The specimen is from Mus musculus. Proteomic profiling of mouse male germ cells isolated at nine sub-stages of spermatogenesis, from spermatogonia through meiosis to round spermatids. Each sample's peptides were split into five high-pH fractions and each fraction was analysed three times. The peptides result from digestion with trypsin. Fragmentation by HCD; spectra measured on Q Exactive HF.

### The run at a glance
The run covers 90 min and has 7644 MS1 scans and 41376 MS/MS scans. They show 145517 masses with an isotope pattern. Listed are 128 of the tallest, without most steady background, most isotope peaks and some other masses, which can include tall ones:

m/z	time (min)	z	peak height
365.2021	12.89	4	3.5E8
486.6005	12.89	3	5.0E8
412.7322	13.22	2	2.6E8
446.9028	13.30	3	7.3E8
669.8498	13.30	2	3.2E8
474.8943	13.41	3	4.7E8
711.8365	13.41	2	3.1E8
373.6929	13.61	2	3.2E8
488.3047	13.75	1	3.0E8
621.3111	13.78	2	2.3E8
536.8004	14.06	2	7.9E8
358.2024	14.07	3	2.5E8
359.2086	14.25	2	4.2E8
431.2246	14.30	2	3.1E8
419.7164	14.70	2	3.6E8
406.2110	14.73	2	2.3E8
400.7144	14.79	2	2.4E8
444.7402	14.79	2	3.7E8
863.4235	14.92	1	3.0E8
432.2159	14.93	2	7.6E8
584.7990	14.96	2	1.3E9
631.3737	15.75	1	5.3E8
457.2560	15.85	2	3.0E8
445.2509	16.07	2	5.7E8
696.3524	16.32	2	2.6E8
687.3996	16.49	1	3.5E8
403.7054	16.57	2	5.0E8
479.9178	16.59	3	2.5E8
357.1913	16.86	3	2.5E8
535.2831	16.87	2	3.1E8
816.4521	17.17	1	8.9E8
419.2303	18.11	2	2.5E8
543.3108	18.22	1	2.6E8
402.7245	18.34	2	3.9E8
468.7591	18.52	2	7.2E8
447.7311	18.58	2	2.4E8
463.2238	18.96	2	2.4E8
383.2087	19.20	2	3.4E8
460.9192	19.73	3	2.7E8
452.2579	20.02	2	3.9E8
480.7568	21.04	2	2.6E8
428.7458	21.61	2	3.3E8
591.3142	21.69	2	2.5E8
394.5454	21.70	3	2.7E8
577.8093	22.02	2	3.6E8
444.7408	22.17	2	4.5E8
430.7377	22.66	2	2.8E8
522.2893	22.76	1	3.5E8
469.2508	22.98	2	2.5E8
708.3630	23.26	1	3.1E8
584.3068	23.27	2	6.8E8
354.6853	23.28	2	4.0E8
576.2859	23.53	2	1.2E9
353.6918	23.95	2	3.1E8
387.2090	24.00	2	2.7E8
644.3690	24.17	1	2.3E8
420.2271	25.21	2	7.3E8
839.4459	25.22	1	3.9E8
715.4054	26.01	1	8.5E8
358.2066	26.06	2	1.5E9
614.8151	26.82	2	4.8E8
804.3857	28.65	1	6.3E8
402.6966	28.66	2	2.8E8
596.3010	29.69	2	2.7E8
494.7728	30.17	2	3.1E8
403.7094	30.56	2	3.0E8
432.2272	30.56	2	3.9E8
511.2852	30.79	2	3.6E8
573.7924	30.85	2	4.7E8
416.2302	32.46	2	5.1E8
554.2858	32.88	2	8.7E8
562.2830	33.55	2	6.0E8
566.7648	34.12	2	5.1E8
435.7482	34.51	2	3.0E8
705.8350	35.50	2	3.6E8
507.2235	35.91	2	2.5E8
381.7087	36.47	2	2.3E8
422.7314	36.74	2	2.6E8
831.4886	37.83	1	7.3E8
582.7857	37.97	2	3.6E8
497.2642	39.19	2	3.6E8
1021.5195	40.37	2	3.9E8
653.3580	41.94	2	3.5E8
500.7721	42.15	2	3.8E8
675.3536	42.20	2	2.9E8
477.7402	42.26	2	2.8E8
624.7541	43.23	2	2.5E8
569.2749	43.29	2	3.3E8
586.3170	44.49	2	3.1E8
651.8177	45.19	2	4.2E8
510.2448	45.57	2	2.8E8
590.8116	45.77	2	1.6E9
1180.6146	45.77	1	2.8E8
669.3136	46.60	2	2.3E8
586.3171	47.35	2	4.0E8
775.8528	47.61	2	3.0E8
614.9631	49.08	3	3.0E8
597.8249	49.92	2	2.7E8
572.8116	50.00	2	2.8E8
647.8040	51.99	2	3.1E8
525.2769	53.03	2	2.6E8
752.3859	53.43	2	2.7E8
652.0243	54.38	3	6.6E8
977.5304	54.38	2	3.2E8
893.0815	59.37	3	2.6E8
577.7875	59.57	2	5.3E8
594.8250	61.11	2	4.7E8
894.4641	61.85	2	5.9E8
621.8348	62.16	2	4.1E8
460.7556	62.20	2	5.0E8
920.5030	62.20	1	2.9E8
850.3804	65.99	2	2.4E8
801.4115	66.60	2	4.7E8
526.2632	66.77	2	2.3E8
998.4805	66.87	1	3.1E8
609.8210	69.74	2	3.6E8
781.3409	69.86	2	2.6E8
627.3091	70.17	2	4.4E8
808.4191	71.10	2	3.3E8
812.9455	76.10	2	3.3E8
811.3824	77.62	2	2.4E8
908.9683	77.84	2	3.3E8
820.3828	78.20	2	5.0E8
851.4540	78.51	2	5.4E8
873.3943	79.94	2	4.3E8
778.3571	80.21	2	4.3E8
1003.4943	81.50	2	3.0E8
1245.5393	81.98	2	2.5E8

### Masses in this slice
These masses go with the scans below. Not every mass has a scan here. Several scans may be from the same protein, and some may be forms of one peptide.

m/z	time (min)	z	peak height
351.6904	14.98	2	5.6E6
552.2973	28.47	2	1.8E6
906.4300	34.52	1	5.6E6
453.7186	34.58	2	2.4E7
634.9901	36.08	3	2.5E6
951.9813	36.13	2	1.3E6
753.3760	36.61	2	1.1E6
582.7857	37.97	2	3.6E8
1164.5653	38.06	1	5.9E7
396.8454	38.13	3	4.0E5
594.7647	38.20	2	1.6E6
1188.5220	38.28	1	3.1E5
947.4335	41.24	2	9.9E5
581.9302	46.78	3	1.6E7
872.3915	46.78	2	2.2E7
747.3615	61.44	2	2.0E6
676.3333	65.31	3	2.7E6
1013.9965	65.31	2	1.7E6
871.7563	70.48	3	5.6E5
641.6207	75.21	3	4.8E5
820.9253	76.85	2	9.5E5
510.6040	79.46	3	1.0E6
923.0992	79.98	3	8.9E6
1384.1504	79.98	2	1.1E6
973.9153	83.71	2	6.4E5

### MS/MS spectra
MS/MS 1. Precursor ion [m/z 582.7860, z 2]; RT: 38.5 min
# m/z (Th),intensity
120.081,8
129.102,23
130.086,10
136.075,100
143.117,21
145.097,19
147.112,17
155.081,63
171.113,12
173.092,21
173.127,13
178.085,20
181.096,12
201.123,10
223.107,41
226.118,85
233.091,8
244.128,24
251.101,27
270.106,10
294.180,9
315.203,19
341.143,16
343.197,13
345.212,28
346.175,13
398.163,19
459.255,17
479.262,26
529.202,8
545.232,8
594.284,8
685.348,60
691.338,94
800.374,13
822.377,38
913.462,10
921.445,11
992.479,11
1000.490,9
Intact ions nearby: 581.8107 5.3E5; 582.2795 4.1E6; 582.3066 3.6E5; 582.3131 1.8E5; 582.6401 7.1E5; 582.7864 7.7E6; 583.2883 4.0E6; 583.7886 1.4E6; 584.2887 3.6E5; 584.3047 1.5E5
Top candidate: ATAVMPDGQFK, probability 0.99
Source protein: Peroxiredoxin-1 (Prdx1, P35700)
Fragment assignments: 691.34 is y6+; 226.12 is b3-H2O+; 155.08 is b2-H2O+; 822.38 is y7+; 479.26 is y4+; 244.13 is b3+; 129.10 is y1-H2O+; 173.09 is b2+; 143.12 is internal AV-CO; 145.10 is a2+; 398.16 is internal PDGQ; 315.20 is a4+; 147.11 is y1+; 343.20 is b4+; 346.18 is y6++; 171.11 is internal AV; 921.45 is y8+; 992.48 is y9+; 130.09 is y1-NH3+; 270.11 is internal PDG; 294.18 is y2+; 594.28 is y5+; 545.23 is internal PDGQF; 120.08 is imm(F)

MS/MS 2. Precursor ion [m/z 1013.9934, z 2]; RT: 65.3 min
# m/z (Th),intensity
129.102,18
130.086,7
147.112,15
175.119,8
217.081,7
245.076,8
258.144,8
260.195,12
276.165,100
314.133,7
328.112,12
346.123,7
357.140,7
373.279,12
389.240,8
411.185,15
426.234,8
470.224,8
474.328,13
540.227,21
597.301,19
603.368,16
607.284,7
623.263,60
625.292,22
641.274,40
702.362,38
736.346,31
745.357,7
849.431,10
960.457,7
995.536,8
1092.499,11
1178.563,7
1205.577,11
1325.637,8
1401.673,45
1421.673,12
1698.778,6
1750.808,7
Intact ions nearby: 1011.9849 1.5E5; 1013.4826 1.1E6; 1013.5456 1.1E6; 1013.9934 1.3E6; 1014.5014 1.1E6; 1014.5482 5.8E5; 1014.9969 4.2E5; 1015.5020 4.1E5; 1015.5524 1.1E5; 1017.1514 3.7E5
Top candidate: KSINYSELDQFPSELEK, probability 0.90
Source protein: Lymphocyte-specific helicase (Hells, Q60848)
Fragment assignments: 702.36 is y6+; 129.10 is y1-H2O+; 147.11 is y1+; 1421.67 is y12+; 849.43 is y7+; 1325.64 is b11+; 389.24 is y3+; 426.23 is b4-NH3+; 258.14 is y2-H2O+; 960.46 is y8-NH3+; 130.09 is y1-NH3+; 1178.56 is b10+; 314.13 is internal PSE; 1698.78 is y14+

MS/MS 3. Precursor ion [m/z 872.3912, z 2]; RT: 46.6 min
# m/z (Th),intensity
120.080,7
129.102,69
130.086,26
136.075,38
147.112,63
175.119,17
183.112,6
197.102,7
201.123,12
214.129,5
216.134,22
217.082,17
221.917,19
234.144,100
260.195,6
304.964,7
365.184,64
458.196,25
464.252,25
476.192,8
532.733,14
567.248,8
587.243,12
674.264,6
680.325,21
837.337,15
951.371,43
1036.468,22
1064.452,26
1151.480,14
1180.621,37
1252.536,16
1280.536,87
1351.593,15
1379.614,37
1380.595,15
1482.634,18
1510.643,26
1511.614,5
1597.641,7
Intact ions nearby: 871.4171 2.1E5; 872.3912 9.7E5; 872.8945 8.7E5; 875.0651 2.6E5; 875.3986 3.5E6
Top candidate: GREDESYNISEVMSK, probability 0.99
Source protein: Lymphocyte-specific helicase (Hells, Q60848)
Fragment assignments: 234.14 is y2+; 1280.54 is b11+; 129.10 is y1-H2O+; 365.18 is y3+; 147.11 is y1+; 951.37 is b8+; 136.08 is imm(Y); 1379.61 is b12+; 1510.64 is b13+; 130.09 is y1-NH3+; 1064.45 is b9+; 458.20 is b4+; 464.25 is y4+; 1036.47 is a9+; 216.13 is y2-H2O+; 680.33 is y6+; 217.08 is internal ES; 1252.54 is a11+; 837.34 is b7+; 1151.48 is b10+; 532.73 is b9++; 201.12 is internal IS; 587.24 is b5+; 567.25 is b10-H2O++; 476.19 is b8++; 197.10 is b2-NH3+; 183.11 is internal IS-H2O; 674.26 is b6+; 214.13 is b2+

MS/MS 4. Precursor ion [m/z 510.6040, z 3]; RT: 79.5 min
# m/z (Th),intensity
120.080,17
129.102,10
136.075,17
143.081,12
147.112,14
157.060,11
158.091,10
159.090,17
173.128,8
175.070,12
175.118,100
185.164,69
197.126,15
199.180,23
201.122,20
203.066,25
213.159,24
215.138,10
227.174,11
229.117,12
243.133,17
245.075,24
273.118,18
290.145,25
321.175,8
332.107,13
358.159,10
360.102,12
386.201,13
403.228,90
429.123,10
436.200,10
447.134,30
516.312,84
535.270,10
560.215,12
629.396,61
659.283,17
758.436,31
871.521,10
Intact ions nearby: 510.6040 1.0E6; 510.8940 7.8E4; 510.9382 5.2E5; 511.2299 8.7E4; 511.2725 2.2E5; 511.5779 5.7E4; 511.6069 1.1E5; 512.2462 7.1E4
Top candidate: VISDEDLELLLDR, probability 0.99
Source protein: Lymphocyte-specific helicase (Hells, Q60848)
Fragment assignments: 175.12 is y1+; 403.23 is y3+; 516.31 is y4+; 185.16 is a2+; 629.40 is y5+; 758.44 is y6+; 447.13 is internal SDED; 290.15 is y2+; 203.07 is internal SD; 245.08 is internal DE; 213.16 is b2+; 199.18 is internal LL-CO; 201.12 is internal IS; 273.12 is y2-NH3+; 243.13 is internal LE; 659.28 is b6+; 332.11 is internal SDE; 386.20 is y3-NH3+; 360.10 is internal DED; 229.12 is internal DL; 175.07 is internal SD-CO; 227.17 is internal LL; 215.14 is internal LE-CO; 871.52 is y7+; 158.09 is y1-NH3+; 358.16 is internal EDL; 173.13 is internal IS-CO

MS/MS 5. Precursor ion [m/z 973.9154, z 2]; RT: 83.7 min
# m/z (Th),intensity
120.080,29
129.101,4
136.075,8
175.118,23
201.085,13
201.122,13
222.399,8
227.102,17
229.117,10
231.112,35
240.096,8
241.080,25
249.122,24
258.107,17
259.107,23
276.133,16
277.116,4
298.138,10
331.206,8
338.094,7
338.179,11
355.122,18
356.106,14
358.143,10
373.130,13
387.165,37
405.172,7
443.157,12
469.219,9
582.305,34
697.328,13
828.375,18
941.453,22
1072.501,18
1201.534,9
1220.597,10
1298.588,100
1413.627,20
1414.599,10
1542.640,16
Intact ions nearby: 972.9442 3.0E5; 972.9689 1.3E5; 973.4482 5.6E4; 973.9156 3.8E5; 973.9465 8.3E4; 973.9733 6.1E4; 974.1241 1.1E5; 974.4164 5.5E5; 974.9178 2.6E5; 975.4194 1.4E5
Top candidate: EFQEDPEMLMDLMYR, probability 0.99
Source protein: Dedicator of cytokinesis protein 8 (Dock8, Q8C147)
Fragment assignments: 1298.59 is y10+; 387.17 is b3-H2O+; 582.31 is y4+; 120.08 is imm(F); 249.12 is a2+; 259.11 is b2-H2O+; 175.12 is y1+; 941.45 is y7+; 1413.63 is y11+; 828.38 is y6+; 355.12 is internal QED-H2O; 1072.50 is y8+; 258.11 is internal QE; 227.10 is internal PE; 276.13 is internal FQ; 1542.64 is y12+; 373.13 is internal QED; 697.33 is y5+; 201.12 is internal DL-CO; 338.18 is y2+; 358.14 is internal PEM; 229.12 is internal DL; 469.22 is y3+; 1201.53 is y9+; 136.08 is imm(Y); 240.10 is internal QE-H2O; 405.17 is b3+; 277.12 is b2+

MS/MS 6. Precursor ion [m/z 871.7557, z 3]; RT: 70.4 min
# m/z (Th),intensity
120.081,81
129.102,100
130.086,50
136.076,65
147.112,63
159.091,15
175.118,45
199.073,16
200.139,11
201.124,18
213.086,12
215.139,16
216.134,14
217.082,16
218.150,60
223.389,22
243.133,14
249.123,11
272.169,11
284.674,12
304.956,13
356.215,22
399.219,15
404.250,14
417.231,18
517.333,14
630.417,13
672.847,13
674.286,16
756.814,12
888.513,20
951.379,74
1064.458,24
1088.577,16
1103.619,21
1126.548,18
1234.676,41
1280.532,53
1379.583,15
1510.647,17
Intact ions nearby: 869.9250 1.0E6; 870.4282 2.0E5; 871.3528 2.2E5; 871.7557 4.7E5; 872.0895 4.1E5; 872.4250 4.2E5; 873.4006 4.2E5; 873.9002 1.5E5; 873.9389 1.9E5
Relative to scan 3, this peptide measures about 869.48 Da heavier. Recurring here: scan 3's b8+, b9+, b11+, b13+ and y1+. Shifted by that mass: that scan's y2+ to 1103.62 (y10+ here), y3+ to 1234.68 (y11+ here).
Top candidate: GREDESYNISEVMSKEEILSVAK, probability 0.99
Source protein: Lymphocyte-specific helicase (Hells, Q60848)
Fragment assignments: 129.10 is y1-H2O+; 951.38 is b8+; 136.08 is imm(Y); 147.11 is y1+; 218.15 is y2+; 1280.53 is b11+; 130.09 is y1-NH3+; 1234.68 is y11+; 1064.46 is b9+; 356.22 is internal EIL; 1103.62 is y10+; 888.51 is y8+; 201.12 is y2-NH3+; 1510.65 is b13+; 217.08 is internal ES; 215.14 is internal EI-CO; 199.07 is internal ES-H2O; 1379.58 is b12+; 517.33 is y5+; 216.13 is internal SK; 404.25 is y4+; 243.13 is internal EI; 630.42 is y6+; 200.14 is y2-H2O+

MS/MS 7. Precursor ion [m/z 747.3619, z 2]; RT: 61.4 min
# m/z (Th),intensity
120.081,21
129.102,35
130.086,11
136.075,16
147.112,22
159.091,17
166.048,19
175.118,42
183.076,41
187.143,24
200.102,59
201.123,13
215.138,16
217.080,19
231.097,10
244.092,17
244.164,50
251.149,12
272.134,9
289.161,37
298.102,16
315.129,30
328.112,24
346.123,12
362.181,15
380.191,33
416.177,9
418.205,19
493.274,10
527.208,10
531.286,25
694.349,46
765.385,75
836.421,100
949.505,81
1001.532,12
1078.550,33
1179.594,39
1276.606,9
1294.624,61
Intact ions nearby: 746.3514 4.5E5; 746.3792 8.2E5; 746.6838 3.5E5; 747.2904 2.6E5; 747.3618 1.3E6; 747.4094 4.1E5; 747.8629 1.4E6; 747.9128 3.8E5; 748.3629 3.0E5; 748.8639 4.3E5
Top candidate: AQDTELAAYLENR, probability 0.99
Source protein: Diacylglycerol kinase zeta (Dgkz, Q80UP3)
Fragment assignments: 836.42 is y7+; 949.51 is y8+; 765.39 is y6+; 1294.62 is y11+; 200.10 is b2+; 694.35 is y5+; 175.12 is y1+; 183.08 is b2-NH3+; 1179.59 is y10+; 289.16 is y2+; 1078.55 is y9+; 315.13 is b3+; 531.29 is y4+; 328.11 is internal DTE-H2O; 217.08 is internal DT; 418.21 is y3+; 244.09 is internal QD; 136.08 is imm(Y); 298.10 is b3-NH3+; 346.12 is internal DTE; 527.21 is b5-H2O+; 231.10 is internal TE; 1276.61 is y11-H2O+; 272.13 is y2-NH3+; 416.18 is b4+

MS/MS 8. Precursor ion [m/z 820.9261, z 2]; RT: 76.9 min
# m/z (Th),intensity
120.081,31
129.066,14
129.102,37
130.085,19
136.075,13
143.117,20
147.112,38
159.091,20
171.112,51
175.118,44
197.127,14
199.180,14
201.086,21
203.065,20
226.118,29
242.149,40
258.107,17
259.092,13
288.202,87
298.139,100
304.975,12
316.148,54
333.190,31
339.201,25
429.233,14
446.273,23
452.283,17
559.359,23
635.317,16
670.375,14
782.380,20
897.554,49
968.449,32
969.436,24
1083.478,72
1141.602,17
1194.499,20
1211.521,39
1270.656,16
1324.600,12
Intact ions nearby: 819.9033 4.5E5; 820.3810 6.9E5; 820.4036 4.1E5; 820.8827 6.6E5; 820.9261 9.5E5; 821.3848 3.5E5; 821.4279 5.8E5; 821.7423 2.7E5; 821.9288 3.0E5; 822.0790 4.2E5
Top candidate: LGAEEDEPQILLWK, probability 0.99
Source protein: E3 ubiquitin-protein ligase CHFR (Chfr, Q810L3)
Fragment assignments: 171.11 is b2+; 897.55 is y7+; 242.15 is b3+; 147.11 is y1+; 129.10 is y1-H2O+; 333.19 is y2+; 339.20 is internal PQI; 559.36 is y4+; 446.27 is y3+; 159.09 is imm(W); 143.12 is a2+; 130.09 is y1-NH3+; 452.28 is internal PQIL; 258.11 is internal GAE; 1270.66 is y10+
Another precursor seems to contribute: DSLLQDGEFTMDLR, charge 2, m/z 820.38; its peaks: 175.12 is y1+; 203.07 is b2+; 288.20 is y2+; 316.15 is b3+; 429.23 is b4+; 635.32 is y5+; 782.38 is y6+; 968.45 is y8+; 1083.48 is y9+

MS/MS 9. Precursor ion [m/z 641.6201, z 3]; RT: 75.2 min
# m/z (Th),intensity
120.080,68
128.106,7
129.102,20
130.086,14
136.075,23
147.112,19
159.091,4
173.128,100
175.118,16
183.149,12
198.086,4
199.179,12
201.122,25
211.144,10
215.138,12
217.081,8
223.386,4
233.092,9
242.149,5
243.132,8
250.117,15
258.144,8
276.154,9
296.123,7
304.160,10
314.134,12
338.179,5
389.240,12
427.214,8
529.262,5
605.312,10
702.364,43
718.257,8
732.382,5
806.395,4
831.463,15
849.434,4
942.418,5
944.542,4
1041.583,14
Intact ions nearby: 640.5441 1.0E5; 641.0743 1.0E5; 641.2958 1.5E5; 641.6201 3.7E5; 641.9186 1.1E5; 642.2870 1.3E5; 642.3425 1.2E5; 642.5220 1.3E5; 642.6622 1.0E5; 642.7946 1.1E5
Against scan 2, the neutral mass is about 104.13 Da lighter. Shared peaks include that scan's y1+, y3+, y6+ and y7+.
Top candidate: SINYSELDQFPSELEK plus an aluminium ion in place of three protons (+23.958 Da), site not determined, probability 0.90
Source protein: Lymphocyte-specific helicase (Hells, Q60848)
Fragment assignments: 173.13 is a2+; 120.08 is imm(F); 702.36 is y6+; 201.12 is b2+; 136.08 is imm(Y); 129.10 is y1-H2O+; 147.11 is y1+; 130.09 is y1-NH3+; 215.14 is internal EL-CO; 389.24 is y3+; 314.13 is internal PSE; 605.31 is y5+; 276.15 is y2+; 258.14 is y2-H2O+; 217.08 is internal SE; 427.21 is internal PSEL; 718.26 is b6+; 243.13 is internal EL; 296.12 is internal PSE-H2O; 849.43 is y7+

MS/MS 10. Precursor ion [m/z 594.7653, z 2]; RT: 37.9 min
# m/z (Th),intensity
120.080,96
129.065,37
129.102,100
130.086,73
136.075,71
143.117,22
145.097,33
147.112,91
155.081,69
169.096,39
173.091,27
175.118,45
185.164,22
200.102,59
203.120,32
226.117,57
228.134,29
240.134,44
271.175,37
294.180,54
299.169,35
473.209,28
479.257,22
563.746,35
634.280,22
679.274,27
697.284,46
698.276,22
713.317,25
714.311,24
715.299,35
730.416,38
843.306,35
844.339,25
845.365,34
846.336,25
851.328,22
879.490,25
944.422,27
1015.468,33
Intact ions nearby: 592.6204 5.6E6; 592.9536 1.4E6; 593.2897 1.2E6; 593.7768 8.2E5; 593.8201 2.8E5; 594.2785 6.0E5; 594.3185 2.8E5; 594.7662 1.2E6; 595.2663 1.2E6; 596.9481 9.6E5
Relative to scan 1, the neutral mass is about 23.96 Da heavier. Recurring here: that scan's b2+, y1+, y2+ and y4+. Shifted by that mass: scan 1's y6+ to 715.30, y7+ to 846.34.
Top candidate: ATAVMPDGQFK with an aluminium ion in place of three protons (+23.958 Da) (unlocalised), probability 0.90
Source protein: Peroxiredoxin-1 (Prdx1, P35700)
Fragment assignments: 129.10 is y1-H2O+; 120.08 is imm(F); 147.11 is y1+; 130.09 is y1-NH3+; 155.08 is b2-H2O+; 226.12 is b3-H2O+; 294.18 is y2+; 697.28 is y6-H2O+; 715.30 is y6+; 145.10 is a2+; 473.21 is y8++; 173.09 is b2+; 846.34 is y7+; 698.28 is y6-NH3+; 479.26 is y4+

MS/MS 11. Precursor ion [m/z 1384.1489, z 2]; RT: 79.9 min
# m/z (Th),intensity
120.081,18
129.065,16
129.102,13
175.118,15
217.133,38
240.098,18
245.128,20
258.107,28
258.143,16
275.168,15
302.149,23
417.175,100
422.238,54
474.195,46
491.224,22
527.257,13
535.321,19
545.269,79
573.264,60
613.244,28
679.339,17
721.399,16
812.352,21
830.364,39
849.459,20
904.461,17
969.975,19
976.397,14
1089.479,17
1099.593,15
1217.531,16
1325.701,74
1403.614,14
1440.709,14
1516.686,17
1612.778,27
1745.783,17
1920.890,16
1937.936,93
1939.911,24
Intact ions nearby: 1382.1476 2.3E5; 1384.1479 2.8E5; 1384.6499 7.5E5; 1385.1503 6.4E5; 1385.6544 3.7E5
Top candidate: EQPFGDGVPLDGDDPEHIQWIFQK, probability 0.90
Source protein: NEDD8-activating enzyme E1 catalytic subunit (Uba3, Q8C878)
Fragment assignments: 417.18 is internal PFGD; 1937.94 is y16+; 1325.70 is y10+; 573.26 is internal PFGDGV; 422.24 is y3+; 474.20 is internal PFGDG; 830.36 is b8+; 217.13 is internal PF-CO; 613.24 is internal PLDGDD; 258.11 is b2+; 1612.78 is y13+; 302.15 is internal PFG; 812.35 is b8-H2O+; 849.46 is y6+; 245.13 is internal PF; 535.32 is y4+; 120.08 is imm(F); 240.10 is b2-H2O+; 721.40 is y5+; 1920.89 is y16-NH3+; 258.14 is y2-NH3+; 275.17 is y2+; 1099.59 is y8+; 1440.71 is y11+; 129.10 is y1-H2O+

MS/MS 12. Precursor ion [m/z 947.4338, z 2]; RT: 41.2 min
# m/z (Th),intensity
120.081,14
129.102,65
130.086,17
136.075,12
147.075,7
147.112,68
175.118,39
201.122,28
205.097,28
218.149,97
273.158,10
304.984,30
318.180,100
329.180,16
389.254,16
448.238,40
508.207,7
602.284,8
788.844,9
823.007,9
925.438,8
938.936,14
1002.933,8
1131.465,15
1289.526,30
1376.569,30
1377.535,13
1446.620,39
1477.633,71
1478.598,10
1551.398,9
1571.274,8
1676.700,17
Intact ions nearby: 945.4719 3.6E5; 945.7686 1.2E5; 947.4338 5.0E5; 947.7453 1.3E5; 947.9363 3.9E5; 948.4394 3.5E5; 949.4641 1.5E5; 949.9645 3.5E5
Top candidate: FGIVTSSAGTGTTEDTEAK + a sodium ion in place of a proton (+21.982 Da) (site open), probability 0.90
Source protein: SAP domain-containing ribonucleoprotein (Sarnp, Q9D1J3)
Fragment assignments: 318.18 is b3+; 218.15 is y2+; 1477.63 is y15+; 147.11 is y1+; 129.10 is y1-H2O+; 448.24 is y4+; 1446.62 is b15+; 1289.53 is y13+; 1376.57 is y14+; 205.10 is b2+; 201.12 is y2-NH3+; 1676.70 is b17+; 130.09 is y1-NH3+; 329.18 is y3-H2O+; 1131.47 is y11+; 120.08 is imm(F); 938.94 is parent-NH3++; 788.84 is y16++

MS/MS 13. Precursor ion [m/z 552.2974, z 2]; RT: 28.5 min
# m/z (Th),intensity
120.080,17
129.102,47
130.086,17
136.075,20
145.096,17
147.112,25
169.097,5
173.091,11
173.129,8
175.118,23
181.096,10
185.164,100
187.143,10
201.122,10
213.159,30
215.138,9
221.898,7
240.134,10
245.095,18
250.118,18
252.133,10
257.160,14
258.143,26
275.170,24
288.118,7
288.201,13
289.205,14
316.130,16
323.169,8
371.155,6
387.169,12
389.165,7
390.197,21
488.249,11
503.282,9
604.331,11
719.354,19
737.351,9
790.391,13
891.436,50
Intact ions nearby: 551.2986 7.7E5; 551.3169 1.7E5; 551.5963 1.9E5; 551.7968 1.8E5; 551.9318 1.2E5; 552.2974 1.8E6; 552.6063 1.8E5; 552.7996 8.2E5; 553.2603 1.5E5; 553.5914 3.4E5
Top candidate: LVTAN[Deamidated]TIDQK, probability 0.99
Source protein: Lymphocyte-specific helicase (Hells, Q60848)
Fragment assignments: 185.16 is a2+; 891.44 is y8+; 129.10 is y1-H2O+; 213.16 is b2+; 258.14 is y2-NH3+; 147.11 is y1+; 275.17 is y2+; 390.20 is y3+; 719.35 is y6+; 145.10 is internal TA-CO; 130.09 is y1-NH3+; 257.16 is y2-H2O+; 790.39 is y7+; 173.09 is internal TA; 604.33 is y5+; 187.14 is internal TI-CO; 201.12 is internal VT; 215.14 is internal TI; 503.28 is y4+; 173.13 is internal VT-CO; 389.17 is internal TAN[Deamidated]T; 288.12 is internal TAN[Deamidated]

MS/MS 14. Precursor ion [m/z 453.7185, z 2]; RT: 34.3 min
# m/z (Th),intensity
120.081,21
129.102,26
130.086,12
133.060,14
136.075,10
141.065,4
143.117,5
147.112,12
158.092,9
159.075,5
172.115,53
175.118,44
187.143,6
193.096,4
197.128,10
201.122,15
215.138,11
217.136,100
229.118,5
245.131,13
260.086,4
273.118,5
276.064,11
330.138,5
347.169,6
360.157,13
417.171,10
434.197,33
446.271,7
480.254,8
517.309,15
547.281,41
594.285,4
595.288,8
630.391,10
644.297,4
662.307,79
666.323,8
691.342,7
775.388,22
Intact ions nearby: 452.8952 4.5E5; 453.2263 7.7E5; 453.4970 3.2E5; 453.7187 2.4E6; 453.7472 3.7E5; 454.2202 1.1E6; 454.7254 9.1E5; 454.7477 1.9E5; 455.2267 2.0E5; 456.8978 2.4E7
Top candidate: MLDISGDR, probability 0.99
Source protein: Inactive peptidyl-prolyl cis-trans isomerase FKBP6 (Fkbp6, Q91XW8)
Fragment assignments: 217.14 is a2+; 662.31 is y6+; 175.12 is y1+; 547.28 is y5+; 434.20 is y4+; 775.39 is y7+; 201.12 is internal IS; 245.13 is b2+; 360.16 is b3+; 417.17 is y4-NH3+; 158.09 is y1-NH3+; 347.17 is y3+; 330.14 is y3-NH3+; 229.12 is internal LD; 273.12 is y2-NH3+; 644.30 is y6-H2O+; 260.09 is internal SGD

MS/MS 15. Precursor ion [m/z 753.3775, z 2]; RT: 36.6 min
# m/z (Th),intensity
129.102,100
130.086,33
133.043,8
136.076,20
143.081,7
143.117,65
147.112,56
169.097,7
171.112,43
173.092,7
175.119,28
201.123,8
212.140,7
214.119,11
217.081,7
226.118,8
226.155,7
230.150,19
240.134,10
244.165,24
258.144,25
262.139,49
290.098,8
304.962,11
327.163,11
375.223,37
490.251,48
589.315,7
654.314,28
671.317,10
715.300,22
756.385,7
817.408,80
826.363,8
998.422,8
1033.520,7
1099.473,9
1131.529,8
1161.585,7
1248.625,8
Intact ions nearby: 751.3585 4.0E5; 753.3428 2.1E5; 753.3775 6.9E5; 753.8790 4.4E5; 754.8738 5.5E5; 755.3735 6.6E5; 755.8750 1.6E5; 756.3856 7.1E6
Top candidate: GLSSDTKPMVN[Deamidated]LDK, probability 0.99
Source protein: SAP domain-containing ribonucleoprotein (Sarnp, Q9D1J3)
Fragment assignments: 129.10 is y1-H2O+; 817.41 is y7+; 143.12 is a2+; 147.11 is y1+; 262.14 is y2+; 490.25 is y4+; 171.11 is b2+; 375.22 is y3+; 130.09 is y1-NH3+; 258.14 is b3+; 230.15 is a3+; 327.16 is b4-H2O+; 240.13 is b3-H2O+; 671.32 is b13-H2O++; 1131.53 is b11+; 1248.63 is y11+; 201.12 is internal LS; 290.10 is internal SSD; 226.16 is internal KP; 1161.59 is y10+; 589.32 is y5+; 217.08 is internal DT

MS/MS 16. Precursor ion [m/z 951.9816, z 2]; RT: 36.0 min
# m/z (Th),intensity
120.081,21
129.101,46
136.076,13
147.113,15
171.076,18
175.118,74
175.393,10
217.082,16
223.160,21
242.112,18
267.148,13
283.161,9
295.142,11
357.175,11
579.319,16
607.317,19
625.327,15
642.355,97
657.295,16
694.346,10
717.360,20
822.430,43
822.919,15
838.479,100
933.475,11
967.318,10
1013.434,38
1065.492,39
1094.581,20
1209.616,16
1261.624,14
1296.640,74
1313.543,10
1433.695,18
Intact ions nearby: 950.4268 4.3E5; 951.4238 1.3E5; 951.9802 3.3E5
Top candidate: STAPLHSDQQPVPEQLR, probability 0.99
Source protein: Diacylglycerol kinase zeta (Dgkz, Q80UP3)
Fragment assignments: 838.48 is y7+; 642.36 is y5+; 1296.64 is y11+; 175.12 is y1+; 822.43 is y14++; 1065.49 is b10+; 717.36 is y12++; 1094.58 is y9+; 607.32 is b6+; 242.11 is b3-H2O+; 1433.70 is y12+; 171.08 is b2-H2O+; 579.32 is a6+; 1209.62 is y10+; 625.33 is y5-NH3+; 1261.62 is b12+; 357.18 is b4+; 694.35 is b7+

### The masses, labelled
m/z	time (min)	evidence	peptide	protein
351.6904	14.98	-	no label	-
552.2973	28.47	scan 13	LVTAN[Deamidated]TIDQK	Hells
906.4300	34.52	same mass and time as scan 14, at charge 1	MLDISGDR	Fkbp6
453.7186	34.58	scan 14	MLDISGDR	Fkbp6
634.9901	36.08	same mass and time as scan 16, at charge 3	STAPLHSDQQPVPEQLR	Dgkz
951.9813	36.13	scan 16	STAPLHSDQQPVPEQLR	Dgkz
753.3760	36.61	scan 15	GLSSDTKPMVN[Deamidated]LDK	Sarnp
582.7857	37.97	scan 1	ATAVMPDGQFK	Prdx1
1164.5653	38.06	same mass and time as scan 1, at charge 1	ATAVMPDGQFK	Prdx1
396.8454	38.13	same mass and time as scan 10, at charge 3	ATAVMPDGQFK with an aluminium ion in place of three protons (+23.958 Da); the site is not settled	Prdx1
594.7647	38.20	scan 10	ATAVMPDGQFK and an aluminium ion in place of three protons (+23.958 Da), position not fixed by the fragments	Prdx1
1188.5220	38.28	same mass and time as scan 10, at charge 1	ATAVMPDGQFK plus an aluminium ion in place of three protons (+23.958 Da), site not determined	Prdx1
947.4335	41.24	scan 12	FGIVTSSAGTGTTEDTEAK + a sodium ion in place of a proton (+21.982 Da) (site open)	Sarnp
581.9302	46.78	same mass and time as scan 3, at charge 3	GREDESYNISEVMSK	Hells
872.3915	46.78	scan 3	GREDESYNISEVMSK	Hells
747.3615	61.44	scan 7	AQDTELAAYLENR	Dgkz
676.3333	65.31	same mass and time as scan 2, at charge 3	KSINYSELDQFPSELEK	Hells
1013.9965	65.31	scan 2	KSINYSELDQFPSELEK	Hells
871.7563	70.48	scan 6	GREDESYNISEVMSKEEILSVAK	Hells
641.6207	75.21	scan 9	SINYSELDQFPSELEK plus an aluminium ion in place of three protons (+23.958 Da), site not determined	Hells
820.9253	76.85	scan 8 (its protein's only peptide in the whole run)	LGAEEDEPQILLWK	Chfr (rests on one peptide)
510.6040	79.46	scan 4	VISDEDLELLLDR	Hells
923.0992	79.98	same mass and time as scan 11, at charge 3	EQPFGDGVPLDGDDPEHIQWIFQK	Uba3
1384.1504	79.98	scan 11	EQPFGDGVPLDGDDPEHIQWIFQK	Uba3
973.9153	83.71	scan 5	EFQEDPEMLMDLMYR	Dock8

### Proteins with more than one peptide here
- Scans 2, 3, 4, 6, 9 and 13: 6 peptides of Lymphocyte-specific helicase (Hells, Q60848). These scans cover residues 114-136, 497-513, 705-714 and 774-786 of its 821 residues.
- Scans 7 and 16: 2 peptides of Diacylglycerol kinase zeta (Dgkz, Q80UP3). These scans cover residues 630-646 and 902-914 of its 929 residues.
- Scans 12 and 15: 2 peptides of SAP domain-containing ribonucleoprotein (Sarnp, Q9D1J3). These scans cover residues 136-149 and 181-199 of its 210 residues.